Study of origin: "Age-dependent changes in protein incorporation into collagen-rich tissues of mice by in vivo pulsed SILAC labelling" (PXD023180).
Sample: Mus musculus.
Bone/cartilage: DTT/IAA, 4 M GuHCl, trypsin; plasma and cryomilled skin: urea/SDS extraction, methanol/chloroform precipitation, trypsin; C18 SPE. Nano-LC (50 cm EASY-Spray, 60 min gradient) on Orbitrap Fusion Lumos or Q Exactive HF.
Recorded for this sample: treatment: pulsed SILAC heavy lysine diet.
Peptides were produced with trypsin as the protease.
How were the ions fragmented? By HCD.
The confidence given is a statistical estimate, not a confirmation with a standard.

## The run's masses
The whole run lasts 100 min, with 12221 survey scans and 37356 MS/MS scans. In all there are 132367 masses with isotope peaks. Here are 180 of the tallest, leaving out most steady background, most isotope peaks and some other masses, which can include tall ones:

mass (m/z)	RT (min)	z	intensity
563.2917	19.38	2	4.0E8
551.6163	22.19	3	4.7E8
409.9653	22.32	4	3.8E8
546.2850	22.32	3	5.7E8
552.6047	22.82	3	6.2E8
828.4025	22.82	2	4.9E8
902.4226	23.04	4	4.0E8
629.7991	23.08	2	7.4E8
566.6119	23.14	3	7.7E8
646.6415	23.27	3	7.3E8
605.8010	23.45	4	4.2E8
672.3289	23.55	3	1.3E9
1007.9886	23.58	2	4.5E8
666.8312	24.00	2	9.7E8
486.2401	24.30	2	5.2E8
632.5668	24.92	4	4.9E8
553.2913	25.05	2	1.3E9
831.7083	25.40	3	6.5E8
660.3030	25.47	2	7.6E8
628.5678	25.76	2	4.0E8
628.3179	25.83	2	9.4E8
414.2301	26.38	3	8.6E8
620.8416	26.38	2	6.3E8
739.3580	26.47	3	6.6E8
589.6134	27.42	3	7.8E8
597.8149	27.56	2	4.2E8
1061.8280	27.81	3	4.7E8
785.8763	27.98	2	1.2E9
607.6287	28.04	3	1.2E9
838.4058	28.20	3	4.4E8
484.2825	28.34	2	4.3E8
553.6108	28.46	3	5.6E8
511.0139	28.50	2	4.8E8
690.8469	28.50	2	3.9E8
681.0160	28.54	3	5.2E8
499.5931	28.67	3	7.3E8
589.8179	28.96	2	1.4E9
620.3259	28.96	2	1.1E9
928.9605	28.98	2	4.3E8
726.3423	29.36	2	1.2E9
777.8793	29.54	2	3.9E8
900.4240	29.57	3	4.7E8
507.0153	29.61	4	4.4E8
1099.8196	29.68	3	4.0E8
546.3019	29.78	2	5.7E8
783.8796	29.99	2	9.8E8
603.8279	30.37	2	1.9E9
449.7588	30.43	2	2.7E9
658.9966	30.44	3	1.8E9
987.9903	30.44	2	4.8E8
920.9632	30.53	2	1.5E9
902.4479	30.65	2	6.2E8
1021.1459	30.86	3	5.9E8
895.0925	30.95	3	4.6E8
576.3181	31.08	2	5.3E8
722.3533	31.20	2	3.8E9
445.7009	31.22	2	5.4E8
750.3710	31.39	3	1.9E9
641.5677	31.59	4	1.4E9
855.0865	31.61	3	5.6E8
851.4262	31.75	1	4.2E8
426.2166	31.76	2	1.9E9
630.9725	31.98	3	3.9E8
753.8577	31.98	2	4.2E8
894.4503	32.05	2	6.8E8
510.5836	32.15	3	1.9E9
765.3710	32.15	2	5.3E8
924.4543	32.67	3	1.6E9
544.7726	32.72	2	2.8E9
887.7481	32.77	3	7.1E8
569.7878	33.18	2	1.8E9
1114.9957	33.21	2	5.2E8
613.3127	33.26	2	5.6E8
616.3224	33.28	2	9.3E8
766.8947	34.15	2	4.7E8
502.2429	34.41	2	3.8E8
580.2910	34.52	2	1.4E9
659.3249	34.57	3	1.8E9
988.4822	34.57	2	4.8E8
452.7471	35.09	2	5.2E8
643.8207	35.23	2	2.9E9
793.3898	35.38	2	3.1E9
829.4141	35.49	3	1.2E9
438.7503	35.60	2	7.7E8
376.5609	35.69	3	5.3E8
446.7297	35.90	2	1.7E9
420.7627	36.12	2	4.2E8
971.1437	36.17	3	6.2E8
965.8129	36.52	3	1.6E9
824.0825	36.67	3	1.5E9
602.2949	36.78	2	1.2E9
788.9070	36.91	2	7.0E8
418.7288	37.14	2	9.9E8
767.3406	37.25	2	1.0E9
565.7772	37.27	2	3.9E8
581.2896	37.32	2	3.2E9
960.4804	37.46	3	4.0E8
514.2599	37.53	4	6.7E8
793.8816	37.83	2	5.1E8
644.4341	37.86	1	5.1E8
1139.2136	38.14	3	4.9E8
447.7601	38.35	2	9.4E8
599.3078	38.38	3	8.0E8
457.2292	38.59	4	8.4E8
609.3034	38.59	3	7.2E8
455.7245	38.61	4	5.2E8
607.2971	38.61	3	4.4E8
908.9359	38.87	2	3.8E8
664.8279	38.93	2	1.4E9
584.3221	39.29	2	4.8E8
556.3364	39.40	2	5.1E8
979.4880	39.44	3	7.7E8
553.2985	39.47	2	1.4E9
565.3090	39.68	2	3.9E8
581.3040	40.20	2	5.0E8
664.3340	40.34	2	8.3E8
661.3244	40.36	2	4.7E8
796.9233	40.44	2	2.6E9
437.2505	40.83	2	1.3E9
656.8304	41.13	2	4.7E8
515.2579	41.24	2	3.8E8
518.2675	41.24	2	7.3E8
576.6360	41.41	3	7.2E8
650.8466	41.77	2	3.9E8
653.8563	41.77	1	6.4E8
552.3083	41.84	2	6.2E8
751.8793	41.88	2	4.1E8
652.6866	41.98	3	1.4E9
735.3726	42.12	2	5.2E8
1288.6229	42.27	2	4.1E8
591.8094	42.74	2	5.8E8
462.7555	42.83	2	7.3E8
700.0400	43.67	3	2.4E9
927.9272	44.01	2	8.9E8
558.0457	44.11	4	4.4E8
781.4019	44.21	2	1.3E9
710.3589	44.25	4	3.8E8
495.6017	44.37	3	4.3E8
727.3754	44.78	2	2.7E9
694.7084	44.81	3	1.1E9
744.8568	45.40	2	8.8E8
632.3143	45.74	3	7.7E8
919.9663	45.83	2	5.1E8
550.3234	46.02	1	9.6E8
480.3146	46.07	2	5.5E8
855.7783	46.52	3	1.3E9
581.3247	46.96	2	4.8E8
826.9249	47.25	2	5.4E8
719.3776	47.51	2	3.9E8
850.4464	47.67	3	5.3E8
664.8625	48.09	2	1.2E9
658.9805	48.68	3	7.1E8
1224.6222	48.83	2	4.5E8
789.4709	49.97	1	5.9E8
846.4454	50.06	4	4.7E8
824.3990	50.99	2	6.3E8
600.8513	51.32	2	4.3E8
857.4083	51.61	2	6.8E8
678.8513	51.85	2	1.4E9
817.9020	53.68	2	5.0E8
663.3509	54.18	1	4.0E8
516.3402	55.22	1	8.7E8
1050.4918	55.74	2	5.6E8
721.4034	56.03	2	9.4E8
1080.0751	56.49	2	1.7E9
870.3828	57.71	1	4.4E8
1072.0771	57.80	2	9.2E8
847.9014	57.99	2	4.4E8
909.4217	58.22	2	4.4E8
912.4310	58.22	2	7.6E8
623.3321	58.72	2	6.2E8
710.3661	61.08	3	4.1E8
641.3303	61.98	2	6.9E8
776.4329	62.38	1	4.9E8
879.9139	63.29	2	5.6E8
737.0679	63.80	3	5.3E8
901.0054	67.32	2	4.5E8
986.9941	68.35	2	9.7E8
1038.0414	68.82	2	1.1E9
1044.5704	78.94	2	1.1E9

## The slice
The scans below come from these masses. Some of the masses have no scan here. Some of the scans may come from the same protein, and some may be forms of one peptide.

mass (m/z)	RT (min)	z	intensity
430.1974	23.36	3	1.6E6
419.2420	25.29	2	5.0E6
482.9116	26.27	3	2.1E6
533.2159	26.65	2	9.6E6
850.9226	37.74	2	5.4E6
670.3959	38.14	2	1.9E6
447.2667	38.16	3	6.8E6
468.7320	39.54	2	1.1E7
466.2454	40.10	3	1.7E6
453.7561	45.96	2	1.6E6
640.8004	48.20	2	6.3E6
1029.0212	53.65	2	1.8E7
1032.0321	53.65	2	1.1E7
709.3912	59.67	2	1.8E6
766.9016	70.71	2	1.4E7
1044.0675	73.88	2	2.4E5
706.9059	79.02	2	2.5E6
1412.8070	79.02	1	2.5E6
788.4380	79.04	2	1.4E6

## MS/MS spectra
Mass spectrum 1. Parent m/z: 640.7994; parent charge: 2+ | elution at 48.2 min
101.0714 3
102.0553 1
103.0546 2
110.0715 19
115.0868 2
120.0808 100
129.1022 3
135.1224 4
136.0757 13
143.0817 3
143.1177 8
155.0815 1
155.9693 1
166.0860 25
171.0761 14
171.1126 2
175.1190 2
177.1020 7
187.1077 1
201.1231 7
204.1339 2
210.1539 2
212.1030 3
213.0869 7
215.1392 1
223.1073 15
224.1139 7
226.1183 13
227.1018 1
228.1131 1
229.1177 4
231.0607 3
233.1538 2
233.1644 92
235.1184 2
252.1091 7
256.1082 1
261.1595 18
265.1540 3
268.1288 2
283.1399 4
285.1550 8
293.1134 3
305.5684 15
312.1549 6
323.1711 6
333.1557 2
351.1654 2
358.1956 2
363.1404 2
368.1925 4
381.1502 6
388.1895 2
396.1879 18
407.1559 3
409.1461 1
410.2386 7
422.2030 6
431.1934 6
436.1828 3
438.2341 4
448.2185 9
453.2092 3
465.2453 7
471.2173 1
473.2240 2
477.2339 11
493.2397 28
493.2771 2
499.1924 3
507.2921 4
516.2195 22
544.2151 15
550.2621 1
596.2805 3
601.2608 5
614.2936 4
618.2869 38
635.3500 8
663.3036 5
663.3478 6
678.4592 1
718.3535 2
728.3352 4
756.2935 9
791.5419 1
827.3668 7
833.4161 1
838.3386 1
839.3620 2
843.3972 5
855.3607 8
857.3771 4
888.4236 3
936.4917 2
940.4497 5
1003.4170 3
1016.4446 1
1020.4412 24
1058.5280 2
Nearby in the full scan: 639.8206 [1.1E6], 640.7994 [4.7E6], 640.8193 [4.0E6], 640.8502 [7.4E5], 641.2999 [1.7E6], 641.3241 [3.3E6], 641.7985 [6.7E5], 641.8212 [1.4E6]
Candidate: FIYENHPDVF
Confidence: firm
Next best: none in contention
Peak assignments:
imm(E)	102.0553
imm(H)	110.0715
imm(F)	120.0808
imm(Y)	136.0757
y1	166.0860
PD internal	213.0869
NH-CO internal	224.1139
a2	233.1644
HP internal	235.1184
NH internal	252.1091
b2	261.1595
y2	265.1540
YE internal	293.1134
PDV internal	312.1549
ENH-H2O internal	363.1404
ENH internal	381.1502
YEN internal	407.1559
y4	477.2339
YENH internal	544.2151
y5-H2O	596.2805
y5	614.2936
y6	728.3352
y7-H2O	839.3620
y7	857.3771
y8-NH3	1003.4170
b8	1016.4446
y8	1020.4412

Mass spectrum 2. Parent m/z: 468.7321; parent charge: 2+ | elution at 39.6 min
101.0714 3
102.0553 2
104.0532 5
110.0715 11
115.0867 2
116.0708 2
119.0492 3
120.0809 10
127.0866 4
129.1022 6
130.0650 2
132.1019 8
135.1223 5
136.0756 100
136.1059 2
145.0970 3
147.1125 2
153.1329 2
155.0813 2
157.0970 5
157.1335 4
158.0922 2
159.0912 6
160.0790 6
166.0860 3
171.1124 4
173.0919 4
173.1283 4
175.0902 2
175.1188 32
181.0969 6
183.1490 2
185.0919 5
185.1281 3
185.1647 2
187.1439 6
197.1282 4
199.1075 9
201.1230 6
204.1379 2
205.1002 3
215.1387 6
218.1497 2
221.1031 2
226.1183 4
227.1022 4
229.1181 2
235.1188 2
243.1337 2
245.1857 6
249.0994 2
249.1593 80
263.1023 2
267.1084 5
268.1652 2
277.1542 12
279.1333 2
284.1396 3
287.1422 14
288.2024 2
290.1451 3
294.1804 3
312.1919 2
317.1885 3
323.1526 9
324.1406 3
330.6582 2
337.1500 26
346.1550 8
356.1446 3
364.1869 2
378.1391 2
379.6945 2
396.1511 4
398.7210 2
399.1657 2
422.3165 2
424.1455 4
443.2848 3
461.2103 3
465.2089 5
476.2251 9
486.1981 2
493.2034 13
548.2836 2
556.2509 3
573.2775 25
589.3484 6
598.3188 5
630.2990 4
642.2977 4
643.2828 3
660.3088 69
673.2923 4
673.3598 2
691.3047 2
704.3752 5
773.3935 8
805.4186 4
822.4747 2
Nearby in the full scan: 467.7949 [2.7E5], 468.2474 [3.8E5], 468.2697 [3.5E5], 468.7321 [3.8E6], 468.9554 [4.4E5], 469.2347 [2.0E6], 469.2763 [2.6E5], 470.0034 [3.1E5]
Candidate: YISPWDR
Confidence: firm
Next best: none in contention
Peak assignments:
imm(Y)	136.0756
SP-CO internal	157.0970
y1-NH3	158.0922
imm(W)	159.0912
IS-CO internal	173.1283
y1	175.1188
SP internal	185.0919
IS internal	201.1230
a2	249.1593
b2	277.1542
PW internal	284.1396
y4 2+	287.1422
y2	290.1451
y5 2+	330.6582
b3	364.1869
PWD internal	399.1657
y3	476.2251
SPWD internal	486.1981
y4-NH3	556.2509
y4	573.2775
y5-H2O	642.2977
y5-NH3	643.2828
y5	660.3088
y6	773.3935

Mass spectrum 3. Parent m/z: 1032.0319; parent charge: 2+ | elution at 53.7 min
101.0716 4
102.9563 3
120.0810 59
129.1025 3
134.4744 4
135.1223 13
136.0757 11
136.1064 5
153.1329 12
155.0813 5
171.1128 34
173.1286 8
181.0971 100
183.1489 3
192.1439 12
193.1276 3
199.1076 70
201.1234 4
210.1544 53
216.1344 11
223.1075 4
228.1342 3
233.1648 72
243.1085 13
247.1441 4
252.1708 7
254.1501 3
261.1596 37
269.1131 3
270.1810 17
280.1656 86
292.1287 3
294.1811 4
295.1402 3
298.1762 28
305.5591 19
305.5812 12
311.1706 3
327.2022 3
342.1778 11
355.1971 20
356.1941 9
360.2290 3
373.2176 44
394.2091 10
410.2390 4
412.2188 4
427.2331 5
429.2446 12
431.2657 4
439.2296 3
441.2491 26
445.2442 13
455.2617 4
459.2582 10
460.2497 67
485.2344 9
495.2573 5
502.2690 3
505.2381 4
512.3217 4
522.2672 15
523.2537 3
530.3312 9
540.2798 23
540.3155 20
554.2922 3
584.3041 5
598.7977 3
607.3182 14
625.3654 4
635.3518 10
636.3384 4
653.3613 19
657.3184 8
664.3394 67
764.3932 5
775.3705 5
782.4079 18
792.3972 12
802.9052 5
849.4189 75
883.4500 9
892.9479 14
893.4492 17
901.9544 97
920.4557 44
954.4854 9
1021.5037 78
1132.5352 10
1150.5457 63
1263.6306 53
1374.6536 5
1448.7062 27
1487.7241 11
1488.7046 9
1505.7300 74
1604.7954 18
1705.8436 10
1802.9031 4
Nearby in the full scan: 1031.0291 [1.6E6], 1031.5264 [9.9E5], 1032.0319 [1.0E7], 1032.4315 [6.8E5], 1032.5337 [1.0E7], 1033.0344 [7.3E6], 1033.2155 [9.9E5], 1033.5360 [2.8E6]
Candidate: FLPTVGGQLETAGQGFSYGK[Label:13C(6)]
Confidence: firm
Next best: none in contention
Peak assignments:
imm(Q)	101.0716
imm(F)	120.0810
y1-H2O	135.1223
imm(Y)	136.0757
y1-NH3	136.1064
y1	153.1329
PT-CO internal	171.1128
TV-CO internal	173.1286
PT-H2O internal	181.0971
y2-H2O	192.1439
y2-NH3	193.1276
PT internal	199.1076
TV internal	201.1234
y2	210.1544
a2	233.1648
GGQ internal	243.1085
b2	261.1596
PTV-H2O internal	280.1656
GFS internal	292.1287
PTV internal	298.1762
VGGQ internal	342.1778
PTVG internal	355.1971
y3-NH3	356.1941
y3	373.2176
PTVGG internal	412.2188
a4	431.2657
b4-H2O	441.2491
b4	459.2582
y4	460.2497
PTVGGQ internal	540.2798
b5-H2O	540.3155
y5	607.3182
y6	664.3394
y7-NH3	775.3705
y7	792.3972
y16 2+	802.9052
y8	849.4189
y18-H2O 2+	892.9479
y18-NH3 2+	893.4492
y18 2+	901.9544
y9	920.4557
y10	1021.5037
y11-H2O	1132.5352
y11	1150.5457
y12	1263.6306
y13-NH3	1374.6536
y14	1448.7062
y15-H2O	1487.7241
y15-NH3	1488.7046
y15	1505.7300
y16	1604.7954
y17	1705.8436
y18	1802.9031

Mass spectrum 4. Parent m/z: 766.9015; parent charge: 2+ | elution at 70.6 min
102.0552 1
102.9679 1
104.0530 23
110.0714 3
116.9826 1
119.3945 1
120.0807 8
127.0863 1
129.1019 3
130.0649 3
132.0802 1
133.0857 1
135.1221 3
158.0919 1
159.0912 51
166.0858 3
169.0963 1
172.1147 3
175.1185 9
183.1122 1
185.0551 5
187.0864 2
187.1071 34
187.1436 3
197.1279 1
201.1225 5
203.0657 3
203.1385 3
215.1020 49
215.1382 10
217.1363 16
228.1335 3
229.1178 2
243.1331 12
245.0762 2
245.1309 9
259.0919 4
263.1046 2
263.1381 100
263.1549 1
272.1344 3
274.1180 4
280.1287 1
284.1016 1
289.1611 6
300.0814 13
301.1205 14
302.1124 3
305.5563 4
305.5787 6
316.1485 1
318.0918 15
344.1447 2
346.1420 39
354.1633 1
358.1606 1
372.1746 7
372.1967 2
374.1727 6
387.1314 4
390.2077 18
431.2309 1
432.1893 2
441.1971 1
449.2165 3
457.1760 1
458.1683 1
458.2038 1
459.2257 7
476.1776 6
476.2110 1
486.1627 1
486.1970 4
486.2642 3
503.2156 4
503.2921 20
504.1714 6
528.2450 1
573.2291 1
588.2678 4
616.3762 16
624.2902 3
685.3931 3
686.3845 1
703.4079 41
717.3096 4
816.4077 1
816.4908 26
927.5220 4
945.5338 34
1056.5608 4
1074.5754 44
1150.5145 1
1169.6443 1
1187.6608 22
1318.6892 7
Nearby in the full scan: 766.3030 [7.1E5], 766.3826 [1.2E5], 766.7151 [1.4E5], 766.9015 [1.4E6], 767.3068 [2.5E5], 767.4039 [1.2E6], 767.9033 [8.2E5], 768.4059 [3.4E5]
Candidate: DVMLEELSLLTNR
Confidence: firm
Next best: none in contention
Peak assignments:
imm(E)	102.0552
imm(M)	104.0530
y1-NH3	158.0919
y1	175.1185
LS-H2O internal	183.1122
a2	187.1071
LT-CO internal	187.1436
LT-H2O internal	197.1279
LS internal	201.1225
b2	215.1020
LT internal	215.1382
ML-CO internal	217.1363
LE internal	243.1331
ML internal	245.1309
EE internal	259.0919
y2-NH3	272.1344
y2	289.1611
b3	346.1420
LEE-H2O internal	354.1633
LEE internal	372.1746
y3-H2O	372.1967
MLE internal	374.1727
y3	390.2077
a4	431.2309
b4	459.2257
y4-NH3	486.2642
MLEE internal	503.2156
y4	503.2921
b5	588.2678
y5	616.3762
y6-H2O	685.3931
y6-NH3	686.3845
y6	703.4079
b6	717.3096
y7	816.4908
y8-H2O	927.5220
y8	945.5338
y9-H2O	1056.5608
y9	1074.5754
y10-H2O	1169.6443
y10	1187.6608
y11	1318.6892

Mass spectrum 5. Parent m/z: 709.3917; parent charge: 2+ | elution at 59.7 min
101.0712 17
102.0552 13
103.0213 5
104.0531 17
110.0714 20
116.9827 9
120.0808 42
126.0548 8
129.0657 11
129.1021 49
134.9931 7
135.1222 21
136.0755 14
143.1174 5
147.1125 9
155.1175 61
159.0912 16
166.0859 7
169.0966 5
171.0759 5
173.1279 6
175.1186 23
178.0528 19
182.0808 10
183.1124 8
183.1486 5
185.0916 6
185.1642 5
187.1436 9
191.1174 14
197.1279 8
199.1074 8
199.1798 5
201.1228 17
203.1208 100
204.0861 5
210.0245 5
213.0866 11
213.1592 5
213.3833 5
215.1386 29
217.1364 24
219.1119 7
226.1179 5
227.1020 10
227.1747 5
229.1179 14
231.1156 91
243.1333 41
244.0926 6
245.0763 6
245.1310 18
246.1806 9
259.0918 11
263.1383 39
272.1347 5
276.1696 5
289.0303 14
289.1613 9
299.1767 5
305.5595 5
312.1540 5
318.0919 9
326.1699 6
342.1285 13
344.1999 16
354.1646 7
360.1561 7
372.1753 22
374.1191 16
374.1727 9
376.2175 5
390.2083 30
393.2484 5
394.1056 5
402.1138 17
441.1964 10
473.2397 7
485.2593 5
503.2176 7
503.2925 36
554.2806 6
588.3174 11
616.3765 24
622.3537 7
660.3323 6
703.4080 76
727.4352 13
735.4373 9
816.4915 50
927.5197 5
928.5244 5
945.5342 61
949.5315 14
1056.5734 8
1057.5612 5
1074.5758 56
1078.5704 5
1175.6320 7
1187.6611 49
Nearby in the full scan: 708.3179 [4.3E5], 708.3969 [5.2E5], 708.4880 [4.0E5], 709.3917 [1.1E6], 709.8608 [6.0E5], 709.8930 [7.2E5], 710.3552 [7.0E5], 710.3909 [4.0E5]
Relative to scan 4, this peptide measures about 115.02 Da lighter. Shared peaks include scan 4's y3, y4, y5, y6, y7, y8, y9 and y10. Moved by the same mass: scan 4's b3 to 231.1156 (b2 here), b4 to 344.1999 (b3 here), b5 to 473.2397 (b4 here).
Candidate: VMLEELSLLTNR
Confidence: firm
Next best: none in contention
Peak assignments:
imm(E)	102.0552
imm(M)	104.0531
LS-CO internal	173.1279
y1	175.1186
LS-H2O internal	183.1124
LT-CO internal	187.1436
LT-H2O internal	197.1279
LL-CO internal	199.1798
LS internal	201.1228
a2	203.1208
LT internal	215.1386
ML-CO internal	217.1364
LL internal	227.1747
b2	231.1156
LE internal	243.1333
ML internal	245.1310
EE internal	259.0918
y2-NH3	272.1347
y2	289.1613
b3	344.1999
LEE-H2O internal	354.1646
LEE internal	372.1753
MLE internal	374.1727
y3	390.2083
b4	473.2397
LEEL internal	485.2593
MLEE internal	503.2176
y4	503.2925
y5	616.3765
y6	703.4080
y7	816.4915
y8-H2O	927.5197
y8-H2O isotope	928.5244
y8	945.5342
y9-H2O	1056.5734
y9	1074.5758
y10	1187.6611

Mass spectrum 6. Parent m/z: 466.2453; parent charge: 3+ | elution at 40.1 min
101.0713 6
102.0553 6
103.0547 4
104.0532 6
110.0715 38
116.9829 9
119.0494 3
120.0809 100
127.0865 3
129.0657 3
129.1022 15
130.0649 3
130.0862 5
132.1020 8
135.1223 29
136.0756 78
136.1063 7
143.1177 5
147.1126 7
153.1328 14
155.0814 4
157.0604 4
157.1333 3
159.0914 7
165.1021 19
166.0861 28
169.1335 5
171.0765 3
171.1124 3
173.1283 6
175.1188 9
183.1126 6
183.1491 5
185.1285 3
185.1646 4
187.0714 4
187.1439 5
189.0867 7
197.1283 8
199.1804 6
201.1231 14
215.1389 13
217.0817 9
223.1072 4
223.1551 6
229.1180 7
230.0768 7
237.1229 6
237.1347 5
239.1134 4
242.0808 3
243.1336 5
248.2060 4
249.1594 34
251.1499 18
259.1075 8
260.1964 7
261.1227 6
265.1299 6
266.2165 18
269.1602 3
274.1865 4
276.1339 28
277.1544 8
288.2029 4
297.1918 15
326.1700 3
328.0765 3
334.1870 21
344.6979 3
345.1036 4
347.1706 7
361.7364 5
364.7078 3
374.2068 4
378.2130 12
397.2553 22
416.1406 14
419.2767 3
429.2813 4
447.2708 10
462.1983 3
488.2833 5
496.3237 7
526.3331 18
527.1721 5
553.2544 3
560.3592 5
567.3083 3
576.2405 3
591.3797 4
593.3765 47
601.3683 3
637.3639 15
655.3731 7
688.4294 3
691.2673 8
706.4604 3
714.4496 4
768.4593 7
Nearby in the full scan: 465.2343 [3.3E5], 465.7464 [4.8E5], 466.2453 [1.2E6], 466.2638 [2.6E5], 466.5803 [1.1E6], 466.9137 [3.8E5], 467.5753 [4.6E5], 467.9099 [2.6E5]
Candidate: FQADNDLPVHLK
Confidence: firm
Next best: none in contention
Peak assignments:
imm(Q)	101.0713
imm(H)	110.0715
imm(F)	120.0809
y1-H2O	129.1022
y1-NH3	130.0862
y1	147.1126
b2-NH3	259.1075
y2	260.1964
b2	276.1339
y5 2+	297.1918
DLP internal	326.1700
PVH internal	334.1870
DND internal	345.1036
b3	347.1706
y3	397.2553
ADND internal	416.1406
LPVH internal	447.2708
b4	462.1983
y4	496.3237
b5	576.2405
y5	593.3765
b6	691.2673
y6	706.4604

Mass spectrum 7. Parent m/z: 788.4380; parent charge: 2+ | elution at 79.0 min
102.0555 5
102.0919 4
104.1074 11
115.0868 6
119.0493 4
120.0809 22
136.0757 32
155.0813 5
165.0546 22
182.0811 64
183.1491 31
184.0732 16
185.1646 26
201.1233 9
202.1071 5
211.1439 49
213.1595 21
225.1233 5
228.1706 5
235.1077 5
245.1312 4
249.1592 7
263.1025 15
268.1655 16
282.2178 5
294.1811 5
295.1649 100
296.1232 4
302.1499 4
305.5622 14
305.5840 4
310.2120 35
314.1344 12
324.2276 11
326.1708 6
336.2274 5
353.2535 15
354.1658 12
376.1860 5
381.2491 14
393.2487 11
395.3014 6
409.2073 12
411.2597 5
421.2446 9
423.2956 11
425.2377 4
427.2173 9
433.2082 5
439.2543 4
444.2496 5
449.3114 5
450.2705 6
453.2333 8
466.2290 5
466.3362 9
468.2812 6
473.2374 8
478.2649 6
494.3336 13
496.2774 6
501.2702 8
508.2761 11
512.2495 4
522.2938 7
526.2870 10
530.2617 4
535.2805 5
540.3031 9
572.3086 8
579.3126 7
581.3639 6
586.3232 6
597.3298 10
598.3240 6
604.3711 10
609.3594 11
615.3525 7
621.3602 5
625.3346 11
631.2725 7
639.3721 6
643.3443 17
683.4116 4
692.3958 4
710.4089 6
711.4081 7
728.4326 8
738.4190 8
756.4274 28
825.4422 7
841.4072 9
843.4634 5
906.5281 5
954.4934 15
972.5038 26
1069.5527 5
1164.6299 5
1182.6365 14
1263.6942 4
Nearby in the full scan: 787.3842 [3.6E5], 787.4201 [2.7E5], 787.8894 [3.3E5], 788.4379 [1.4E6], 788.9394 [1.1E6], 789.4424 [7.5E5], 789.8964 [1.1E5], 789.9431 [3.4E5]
Candidate: FDLGPLLSEPLVLY
Confidence: firm
Next best: none in contention
Peak assignments:
imm(E)	102.0555
imm(F)	120.0809
imm(Y)	136.0757
y1	182.0811
a2	235.1077
b2	263.1025
LGP internal	268.1655
y2	295.1649
SEP-H2O internal	296.1232
PLV internal	310.2120
SEP internal	314.1344
PLL internal	324.2276
b3	376.1860
LGPL internal	381.2491
PLLS internal	411.2597
PLVL internal	423.2956
LSEP internal	427.2173
b4	433.2082
EPLV internal	439.2543
b5-H2O	512.2495
b5	530.2617
PLLSE internal	540.3031
y5	604.3711
a6	615.3525
b6-H2O	625.3346
b6	643.3443
a7	728.4326
b7-H2O	738.4190
b7	756.4274
b8-H2O	825.4422
b8	843.4634
b9-H2O	954.4934
b9	972.5038
b10	1069.5527
b11-H2O	1164.6299
b11	1182.6365
b12-H2O	1263.6942

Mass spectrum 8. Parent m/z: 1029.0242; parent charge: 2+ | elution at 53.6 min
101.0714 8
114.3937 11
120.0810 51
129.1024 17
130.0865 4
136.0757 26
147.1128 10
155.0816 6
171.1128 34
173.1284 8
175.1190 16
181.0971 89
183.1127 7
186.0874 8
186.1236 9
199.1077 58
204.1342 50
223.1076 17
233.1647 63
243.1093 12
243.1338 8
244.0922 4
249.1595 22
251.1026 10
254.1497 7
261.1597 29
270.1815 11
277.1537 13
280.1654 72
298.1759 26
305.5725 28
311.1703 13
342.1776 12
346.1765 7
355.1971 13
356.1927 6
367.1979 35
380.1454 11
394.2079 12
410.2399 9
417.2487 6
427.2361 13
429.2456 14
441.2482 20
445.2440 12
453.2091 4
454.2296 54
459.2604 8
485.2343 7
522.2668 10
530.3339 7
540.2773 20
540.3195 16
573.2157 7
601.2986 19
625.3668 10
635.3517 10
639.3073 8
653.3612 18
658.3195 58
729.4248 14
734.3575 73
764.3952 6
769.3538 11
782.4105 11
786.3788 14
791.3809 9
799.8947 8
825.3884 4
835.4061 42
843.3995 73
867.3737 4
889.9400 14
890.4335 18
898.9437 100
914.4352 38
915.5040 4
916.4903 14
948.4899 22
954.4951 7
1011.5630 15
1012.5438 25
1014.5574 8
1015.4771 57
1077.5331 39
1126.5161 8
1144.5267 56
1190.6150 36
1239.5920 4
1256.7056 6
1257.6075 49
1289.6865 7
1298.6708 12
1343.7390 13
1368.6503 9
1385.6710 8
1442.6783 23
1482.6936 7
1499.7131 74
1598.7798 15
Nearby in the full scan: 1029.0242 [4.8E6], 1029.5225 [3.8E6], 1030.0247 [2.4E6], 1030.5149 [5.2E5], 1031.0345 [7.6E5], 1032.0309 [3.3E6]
Against scan 3, this peptide measures about 6.02 Da lighter. Recurring here: scan 3's b2 and b4. Moved by the same mass: scan 3's y1 to 147.1128, y2 to 204.1342, y3 to 367.1979, y4 to 454.2296, y5 to 601.2986.
Candidate: FLPTVGGQLETAGQGFSYGK
Confidence: firm
Next best: none in contention
Peak assignments:
imm(Q)	101.0714
imm(F)	120.0810
y1-H2O	129.1024
y1-NH3	130.0865
imm(Y)	136.0757
y1	147.1128
PT-CO internal	171.1128
PT-H2O internal	181.0971
GQ internal	186.0874
y2-H2O	186.1236
PT internal	199.1077
y2	204.1342
SY-CO internal	223.1076
a2	233.1647
GGQ internal	243.1093
LE internal	243.1338
SY internal	251.1026
b2	261.1597
PTV-H2O internal	280.1654
PTV internal	298.1759
VGGQ internal	342.1776
PTVG internal	355.1971
GGQL internal	356.1927
y3	367.1979
b4-H2O	441.2482
y4	454.2296
b4	459.2604
PTVGGQ internal	540.2773
b5-H2O	540.3195
y5	601.2986
y6	658.3195
y7-NH3	769.3538
y7	786.3788
y16-NH3 2+	791.3809
y16 2+	799.8947
y8-H2O	825.3884
y8	843.3995
y18-H2O 2+	889.9400
y18-NH3 2+	890.4335
y18 2+	898.9437
y9	914.4352
y10	1015.4771
y11-H2O	1126.5161
y11	1144.5267
y12-H2O	1239.5920
y12	1257.6075
y13-NH3	1368.6503
y13	1385.6710
y14	1442.6783
y15-NH3	1482.6936
y15	1499.7131
y16	1598.7798

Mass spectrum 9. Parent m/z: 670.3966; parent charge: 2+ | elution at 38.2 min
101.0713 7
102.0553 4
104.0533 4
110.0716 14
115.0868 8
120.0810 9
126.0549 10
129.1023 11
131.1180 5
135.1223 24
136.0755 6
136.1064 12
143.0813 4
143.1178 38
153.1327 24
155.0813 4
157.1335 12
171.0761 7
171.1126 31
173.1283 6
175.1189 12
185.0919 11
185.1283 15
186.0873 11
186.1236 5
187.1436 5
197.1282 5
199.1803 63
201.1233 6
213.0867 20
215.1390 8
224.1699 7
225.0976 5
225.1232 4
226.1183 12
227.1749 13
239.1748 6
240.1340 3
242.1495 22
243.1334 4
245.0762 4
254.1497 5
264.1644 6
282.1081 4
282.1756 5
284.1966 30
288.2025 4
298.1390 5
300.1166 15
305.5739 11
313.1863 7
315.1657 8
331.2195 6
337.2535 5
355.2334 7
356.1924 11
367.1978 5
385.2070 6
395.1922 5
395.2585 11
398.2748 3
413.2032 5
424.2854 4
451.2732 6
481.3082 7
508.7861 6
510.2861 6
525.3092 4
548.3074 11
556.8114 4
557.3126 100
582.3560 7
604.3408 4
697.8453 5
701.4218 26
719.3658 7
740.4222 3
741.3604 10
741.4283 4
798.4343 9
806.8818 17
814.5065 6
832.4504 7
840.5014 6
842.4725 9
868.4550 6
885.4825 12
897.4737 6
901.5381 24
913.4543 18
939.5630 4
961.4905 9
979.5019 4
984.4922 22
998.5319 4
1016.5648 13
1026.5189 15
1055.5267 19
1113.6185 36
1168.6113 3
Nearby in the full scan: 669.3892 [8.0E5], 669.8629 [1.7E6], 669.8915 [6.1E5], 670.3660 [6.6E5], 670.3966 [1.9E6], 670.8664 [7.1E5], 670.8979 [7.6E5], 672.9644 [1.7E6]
Candidate: LIPDSIGK[Label:13C(6)]DIEK[Label:13C(6)]
Confidence: firm
Next best: none in contention
Peak assignments:
imm(E)	102.0553
y1-H2O	135.1223
y1-NH3	136.1064
y1	153.1327
a2	199.1803
b2	227.1749
y2-H2O	264.1644
PDS-H2O internal	282.1081
y2	282.1756
PDS internal	300.1166
y3	395.2585
IPDS internal	413.2032
y8 2+	451.2732
y9 2+	508.7861
y4	510.2861
y10-H2O 2+	548.3074
y10 2+	557.3126
PDSIGK[Label:13C(6)] internal	604.3408
y6	701.4218
y7	814.5065
y8	901.5381
y9	1016.5648
y10	1113.6185

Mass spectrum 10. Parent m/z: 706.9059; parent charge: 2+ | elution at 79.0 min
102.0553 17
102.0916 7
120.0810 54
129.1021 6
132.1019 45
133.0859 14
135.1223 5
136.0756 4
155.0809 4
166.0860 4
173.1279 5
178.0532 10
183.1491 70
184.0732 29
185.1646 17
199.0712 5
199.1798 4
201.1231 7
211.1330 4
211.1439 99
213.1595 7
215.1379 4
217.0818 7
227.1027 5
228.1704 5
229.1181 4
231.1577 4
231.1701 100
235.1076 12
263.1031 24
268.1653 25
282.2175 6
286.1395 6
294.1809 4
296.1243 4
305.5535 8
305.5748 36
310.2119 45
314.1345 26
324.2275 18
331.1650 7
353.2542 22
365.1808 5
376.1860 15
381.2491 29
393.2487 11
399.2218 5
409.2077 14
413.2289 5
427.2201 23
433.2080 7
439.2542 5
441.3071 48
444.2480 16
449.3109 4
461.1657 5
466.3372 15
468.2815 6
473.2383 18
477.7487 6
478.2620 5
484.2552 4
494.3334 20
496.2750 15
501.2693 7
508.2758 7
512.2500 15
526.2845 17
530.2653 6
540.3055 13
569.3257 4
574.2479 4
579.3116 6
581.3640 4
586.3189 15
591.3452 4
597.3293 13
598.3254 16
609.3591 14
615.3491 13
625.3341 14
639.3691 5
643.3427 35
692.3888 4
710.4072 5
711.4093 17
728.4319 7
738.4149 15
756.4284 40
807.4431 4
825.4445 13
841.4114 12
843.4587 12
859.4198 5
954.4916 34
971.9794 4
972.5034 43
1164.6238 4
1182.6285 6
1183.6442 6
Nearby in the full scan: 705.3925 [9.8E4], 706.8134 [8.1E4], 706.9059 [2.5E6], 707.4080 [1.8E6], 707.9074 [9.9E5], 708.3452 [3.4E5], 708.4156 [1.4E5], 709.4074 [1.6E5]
Against scan 7, the neutral mass is about 163.06 Da lighter. Shared peaks include scan 7's b2, b3, b4, b5, b6, b7, b8 and b9. Moved by the same mass: scan 7's y2 to 132.1019 (y1 here), y5 to 441.3071 (y4 here).
Candidate: FDLGPLLSEPLVL
Confidence: firm
Next best: none in contention
Peak assignments:
imm(E)	102.0553
imm(F)	120.0810
y1	132.1019
y2-H2O	213.1595
y2	231.1701
a2	235.1076
b2	263.1031
LGP internal	268.1653
DLG internal	286.1395
SEP-H2O internal	296.1243
PLV internal	310.2119
SEP internal	314.1345
PLL internal	324.2275
b3	376.1860
LGPL internal	381.2491
LSEP internal	427.2201
b4	433.2080
EPLV internal	439.2542
y4	441.3071
b5-H2O	512.2500
b5	530.2653
PLLSE internal	540.3055
a6	615.3491
b6-H2O	625.3341
y6-H2O	639.3691
b6	643.3427
a7	728.4319
b7-H2O	738.4149
b7	756.4284
b8-H2O	825.4445
b8	843.4587
b9-H2O	954.4916
b9	972.5034
b11-H2O	1164.6238

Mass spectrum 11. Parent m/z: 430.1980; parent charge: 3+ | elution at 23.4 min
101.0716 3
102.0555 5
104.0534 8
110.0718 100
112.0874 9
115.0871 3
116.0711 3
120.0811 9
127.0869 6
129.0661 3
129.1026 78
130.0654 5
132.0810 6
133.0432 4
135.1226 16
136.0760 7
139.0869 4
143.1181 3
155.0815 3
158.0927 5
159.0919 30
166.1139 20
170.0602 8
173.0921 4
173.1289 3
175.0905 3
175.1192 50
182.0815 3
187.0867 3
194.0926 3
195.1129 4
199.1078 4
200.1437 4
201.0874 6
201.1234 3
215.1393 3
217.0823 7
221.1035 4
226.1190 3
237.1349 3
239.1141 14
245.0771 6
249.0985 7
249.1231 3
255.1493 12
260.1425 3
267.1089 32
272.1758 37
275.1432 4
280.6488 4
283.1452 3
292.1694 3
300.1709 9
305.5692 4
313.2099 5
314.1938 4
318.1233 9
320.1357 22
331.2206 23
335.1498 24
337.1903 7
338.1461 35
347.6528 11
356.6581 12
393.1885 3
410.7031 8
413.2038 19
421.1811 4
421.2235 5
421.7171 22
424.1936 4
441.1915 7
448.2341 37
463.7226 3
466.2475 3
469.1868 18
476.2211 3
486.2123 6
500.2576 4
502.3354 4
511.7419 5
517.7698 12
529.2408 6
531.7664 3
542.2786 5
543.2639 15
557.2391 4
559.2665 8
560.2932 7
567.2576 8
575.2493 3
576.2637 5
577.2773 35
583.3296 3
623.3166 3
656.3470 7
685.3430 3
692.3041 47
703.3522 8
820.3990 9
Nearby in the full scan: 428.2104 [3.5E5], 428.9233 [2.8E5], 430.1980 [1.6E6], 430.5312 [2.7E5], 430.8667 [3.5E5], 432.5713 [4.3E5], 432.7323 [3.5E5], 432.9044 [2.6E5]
Candidate: HEAMKDELC[Carbamidomethyl]R
Confidence: firm
Next best: none in contention
Peak assignments:
imm(E)	102.0555
imm(M)	104.0534
imm(H)	110.0718
imm(R-NH3)	112.0874
imm(C(cam))	133.0432
y1-NH3	158.0927
EA-CO internal	173.0921
y1	175.1192
EA internal	201.0874
DE-CO internal	217.0823
a2	239.1141
DE internal	245.0771
b2-H2O	249.0985
MK internal	260.1425
b2	267.1089
y2-NH3	318.1233
b3-H2O	320.1357
y2	335.1498
b3	338.1461
b6-H2O 2+	347.6528
b6 2+	356.6581
y6 2+	410.7031
b7 2+	421.1811
p-H2O 3+	424.1936
a4	441.1915
y3	448.2341
b4	469.1868
y7 2+	476.2211
y8 2+	511.7419
y4-H2O	559.2665
y9-H2O 2+	567.2576
y9 2+	576.2637
y4	577.2773
y5	692.3041
y6	820.3990

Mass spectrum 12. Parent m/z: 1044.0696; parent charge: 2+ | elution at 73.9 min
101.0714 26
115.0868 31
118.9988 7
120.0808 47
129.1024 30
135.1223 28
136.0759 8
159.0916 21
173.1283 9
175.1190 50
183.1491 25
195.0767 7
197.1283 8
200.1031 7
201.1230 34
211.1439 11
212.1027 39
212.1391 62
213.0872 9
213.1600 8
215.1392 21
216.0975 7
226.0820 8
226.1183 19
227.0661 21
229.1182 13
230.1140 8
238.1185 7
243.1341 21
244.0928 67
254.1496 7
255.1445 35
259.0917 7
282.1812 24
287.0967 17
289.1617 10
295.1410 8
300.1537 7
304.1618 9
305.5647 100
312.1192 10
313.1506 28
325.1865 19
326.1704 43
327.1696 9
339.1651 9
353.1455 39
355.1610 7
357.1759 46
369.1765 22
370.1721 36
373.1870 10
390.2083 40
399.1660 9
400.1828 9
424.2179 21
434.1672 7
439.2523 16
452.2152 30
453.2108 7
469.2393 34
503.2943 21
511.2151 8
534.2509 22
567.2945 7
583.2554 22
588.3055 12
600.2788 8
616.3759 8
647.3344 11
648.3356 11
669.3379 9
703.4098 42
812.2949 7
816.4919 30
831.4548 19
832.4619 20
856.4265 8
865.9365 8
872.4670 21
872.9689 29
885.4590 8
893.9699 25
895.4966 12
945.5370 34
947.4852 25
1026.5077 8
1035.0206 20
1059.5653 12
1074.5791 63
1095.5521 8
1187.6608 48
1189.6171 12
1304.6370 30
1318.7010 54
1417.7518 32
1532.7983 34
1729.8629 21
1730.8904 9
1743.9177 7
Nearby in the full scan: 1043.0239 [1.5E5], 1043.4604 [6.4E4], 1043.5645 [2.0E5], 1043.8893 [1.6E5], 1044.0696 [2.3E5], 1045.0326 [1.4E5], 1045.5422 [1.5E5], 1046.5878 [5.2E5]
Candidate: ISVPRDVMLEELSLLTNR picked at isotope +2
Confidence: good
Next best: none in contention
Peak assignments:
a2	173.1283
y1	175.1190
b2	201.1230
b3-H2O	282.1812
y2	289.1617
y3-NH3	373.1870
y3	390.2083
y4	503.2943
y5	616.3759
y6	703.4098
y7	816.4919
y8	945.5370
y9	1074.5791
y10	1187.6608
y11	1318.7010
y13	1532.7983

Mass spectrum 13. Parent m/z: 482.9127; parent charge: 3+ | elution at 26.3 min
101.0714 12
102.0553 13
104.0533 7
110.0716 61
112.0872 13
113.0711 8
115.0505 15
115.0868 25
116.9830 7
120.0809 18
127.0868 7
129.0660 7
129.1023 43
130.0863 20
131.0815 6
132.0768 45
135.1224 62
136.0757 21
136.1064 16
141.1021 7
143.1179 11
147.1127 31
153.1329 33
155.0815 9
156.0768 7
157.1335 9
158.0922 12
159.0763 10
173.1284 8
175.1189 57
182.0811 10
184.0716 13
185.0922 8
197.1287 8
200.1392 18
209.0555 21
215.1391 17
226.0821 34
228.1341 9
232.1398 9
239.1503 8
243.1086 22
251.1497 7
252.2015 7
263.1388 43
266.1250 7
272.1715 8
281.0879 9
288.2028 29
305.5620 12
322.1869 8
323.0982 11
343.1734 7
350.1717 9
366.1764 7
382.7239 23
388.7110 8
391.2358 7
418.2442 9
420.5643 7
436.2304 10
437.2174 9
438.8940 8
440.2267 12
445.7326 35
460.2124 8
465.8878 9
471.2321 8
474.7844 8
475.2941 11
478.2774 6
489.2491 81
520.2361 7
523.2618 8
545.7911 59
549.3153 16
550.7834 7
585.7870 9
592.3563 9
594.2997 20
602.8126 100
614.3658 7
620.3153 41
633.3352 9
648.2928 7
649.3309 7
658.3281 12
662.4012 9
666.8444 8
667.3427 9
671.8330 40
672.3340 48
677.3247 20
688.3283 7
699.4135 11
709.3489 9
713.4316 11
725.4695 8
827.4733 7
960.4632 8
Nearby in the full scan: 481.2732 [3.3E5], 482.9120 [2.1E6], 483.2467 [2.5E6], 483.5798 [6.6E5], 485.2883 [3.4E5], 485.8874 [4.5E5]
Candidate: NQNLSNRPSFNR
Confidence: firm
Next best: none in contention
Peak assignments:
imm(Q)	101.0714
imm(R-NH3)	112.0872
imm(F)	120.0809
y1-NH3	158.0922
y1	175.1189
b2-NH3	226.0821
b2	243.1086
y6 2+	388.7110
y3	436.2304
y7-NH3 2+	437.2174
y7 2+	445.7326
y8 2+	489.2491
y4	523.2618
y9 2+	545.7911
y10-NH3 2+	594.2997
y10 2+	602.8126
y5	620.3153
y11-NH3 2+	658.3281
y11 2+	666.8444
y11 2+ isotope	667.3427
y8-NH3	960.4632

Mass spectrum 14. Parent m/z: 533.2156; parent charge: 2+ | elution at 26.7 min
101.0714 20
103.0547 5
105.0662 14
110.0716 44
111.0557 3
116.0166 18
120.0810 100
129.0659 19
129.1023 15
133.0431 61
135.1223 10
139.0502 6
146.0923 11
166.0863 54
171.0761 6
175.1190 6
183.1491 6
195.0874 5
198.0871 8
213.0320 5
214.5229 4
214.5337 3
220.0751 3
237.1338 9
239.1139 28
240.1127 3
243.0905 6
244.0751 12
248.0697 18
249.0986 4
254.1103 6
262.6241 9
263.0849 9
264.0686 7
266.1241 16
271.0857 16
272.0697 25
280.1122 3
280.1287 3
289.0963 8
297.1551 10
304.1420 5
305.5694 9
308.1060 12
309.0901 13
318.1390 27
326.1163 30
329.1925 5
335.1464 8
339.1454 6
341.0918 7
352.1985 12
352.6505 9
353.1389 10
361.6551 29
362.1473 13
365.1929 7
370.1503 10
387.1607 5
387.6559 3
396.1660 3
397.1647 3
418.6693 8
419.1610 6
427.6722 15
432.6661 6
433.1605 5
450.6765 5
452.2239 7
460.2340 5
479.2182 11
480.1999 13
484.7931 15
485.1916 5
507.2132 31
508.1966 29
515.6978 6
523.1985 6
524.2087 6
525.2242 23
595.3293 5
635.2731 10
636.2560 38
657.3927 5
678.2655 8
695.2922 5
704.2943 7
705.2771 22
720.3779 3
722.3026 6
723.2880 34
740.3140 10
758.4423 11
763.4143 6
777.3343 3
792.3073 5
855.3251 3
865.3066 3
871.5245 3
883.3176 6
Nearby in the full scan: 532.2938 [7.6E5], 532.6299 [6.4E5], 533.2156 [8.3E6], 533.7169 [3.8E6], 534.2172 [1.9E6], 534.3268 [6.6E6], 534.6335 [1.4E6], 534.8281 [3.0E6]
Candidate: QC[Carbamidomethyl]VHQSC[Carbamidomethyl]F
Confidence: firm
Next best: none in contention
Peak assignments:
a1	101.0714
imm(H)	110.0716
imm(F)	120.0810
imm(C(cam))	133.0431
y1	166.0863
SC[Carbamidomethyl]-CO internal	220.0751
VH internal	237.1338
SC[Carbamidomethyl] internal	248.0697
b4-H2O 2+	254.1103
HQ internal	266.1241
b2-H2O	271.0857
b2-NH3	272.0697
b2	289.0963
y2-H2O	308.1060
b5-H2O 2+	318.1390
y2	326.1163
b6-H2O 2+	361.6551
b6-NH3 2+	362.1473
VHQ internal	365.1929
b3-H2O	370.1503
C[Carbamidomethyl]VH internal	397.1647
b7 2+	450.6765
VHQS internal	452.2239
b4-H2O	507.2132
b4-NH3	508.1966
y4-H2O	523.1985
p-H2O 2+	524.2087
b4	525.2242
b5-H2O	635.2731
b5-NH3	636.2560
y5	678.2655
b6-H2O	722.3026
b6-NH3	723.2880
b6	740.3140
y6	777.3343
b7-NH3	883.3176

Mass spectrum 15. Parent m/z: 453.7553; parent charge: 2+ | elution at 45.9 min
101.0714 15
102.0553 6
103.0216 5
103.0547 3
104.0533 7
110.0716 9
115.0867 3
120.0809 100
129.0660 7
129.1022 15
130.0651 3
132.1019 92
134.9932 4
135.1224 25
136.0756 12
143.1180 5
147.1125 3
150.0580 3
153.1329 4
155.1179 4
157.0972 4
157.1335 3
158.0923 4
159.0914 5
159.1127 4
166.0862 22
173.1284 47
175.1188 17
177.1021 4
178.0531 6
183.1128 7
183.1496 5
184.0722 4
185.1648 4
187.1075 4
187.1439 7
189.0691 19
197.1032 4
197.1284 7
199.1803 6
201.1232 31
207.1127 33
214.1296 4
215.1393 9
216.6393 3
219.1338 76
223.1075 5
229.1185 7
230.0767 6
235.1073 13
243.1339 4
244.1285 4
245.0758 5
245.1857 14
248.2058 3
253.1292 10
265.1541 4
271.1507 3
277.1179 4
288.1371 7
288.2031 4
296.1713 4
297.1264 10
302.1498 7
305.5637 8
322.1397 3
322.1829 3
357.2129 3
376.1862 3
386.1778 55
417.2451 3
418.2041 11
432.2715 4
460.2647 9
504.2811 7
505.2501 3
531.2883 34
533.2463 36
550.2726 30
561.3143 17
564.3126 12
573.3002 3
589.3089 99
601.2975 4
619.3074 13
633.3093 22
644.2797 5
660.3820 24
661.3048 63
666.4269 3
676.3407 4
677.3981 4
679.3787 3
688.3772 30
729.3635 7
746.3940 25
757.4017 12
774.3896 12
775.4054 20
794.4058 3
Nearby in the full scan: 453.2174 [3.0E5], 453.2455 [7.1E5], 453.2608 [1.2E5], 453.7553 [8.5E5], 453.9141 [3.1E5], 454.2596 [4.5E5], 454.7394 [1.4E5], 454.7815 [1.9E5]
Candidate: GRVFEVSL
Confidence: good
Next best: none in contention
Peak assignments:
imm(E)	102.0553
imm(F)	120.0809
y1	132.1019
b2-NH3	197.1032
y2-H2O	201.1232
b2	214.1296
y2	219.1338
b3-NH3	296.1713
VFE internal	376.1862
a4	432.2715
b4	460.2647
a5	561.3143
b5	589.3089
a6	660.3820
b6	688.3772
b7-H2O	757.4017
b7	775.4054

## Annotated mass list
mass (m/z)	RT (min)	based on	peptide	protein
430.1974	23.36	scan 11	HEAMKDELC[Carbamidomethyl]R	Mfap5
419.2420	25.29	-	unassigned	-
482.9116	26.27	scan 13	NQNLSNRPSFNR	Myoz1
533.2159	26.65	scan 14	QC[Carbamidomethyl]VHQSC[Carbamidomethyl]F	Mfap5
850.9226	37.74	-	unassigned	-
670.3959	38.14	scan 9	LIPDSIGK[Label:13C(6)]DIEK[Label:13C(6)]	Rps3a
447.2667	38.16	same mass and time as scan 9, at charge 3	LIPDSIGK[Label:13C(6)]DIEK[Label:13C(6)]	Rps3a
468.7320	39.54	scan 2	YISPWDR	Myoz1
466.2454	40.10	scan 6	FQADNDLPVHLK	Cox7a1
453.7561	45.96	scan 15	GRVFEVSL	Rps3a
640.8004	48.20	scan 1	FIYENHPDVF	Myoz1
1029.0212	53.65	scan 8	FLPTVGGQLETAGQGFSYGK	Myoz1
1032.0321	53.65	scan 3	FLPTVGGQLETAGQGFSYGK[Label:13C(6)]	Myoz1
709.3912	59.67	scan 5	VMLEELSLLTNR	Myoz1
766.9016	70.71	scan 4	DVMLEELSLLTNR	Myoz1
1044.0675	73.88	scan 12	ISVPRDVMLEELSLLTNR picked at isotope +2	Myoz1
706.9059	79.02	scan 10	FDLGPLLSEPLVL	Myoz1
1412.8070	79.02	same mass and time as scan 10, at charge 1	FDLGPLLSEPLVL	Myoz1
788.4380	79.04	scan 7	FDLGPLLSEPLVLY	Myoz1

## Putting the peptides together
- Scans 1, 2, 3, 4, 5, 7, 8, 10, 12 and 13: 9 peptides of Myozenin-1 (Myoz1, Q9JK37). These scans cover residues 38-55, 70-79, 90-109, 181-187 and 242-267 of its 296 residues.
- Scans 9 and 15: 2 peptides of Small ribosomal subunit protein eS1 (Rps3a, P97351). These scans cover residues 64-71 and 188-199 of its 264 residues.
- Scans 11 and 14: 2 peptides of Microfibrillar-associated protein 5 (Mfap5, Q9QZJ6). These scans cover residues 94-101 and 123-132 of its 164 residues.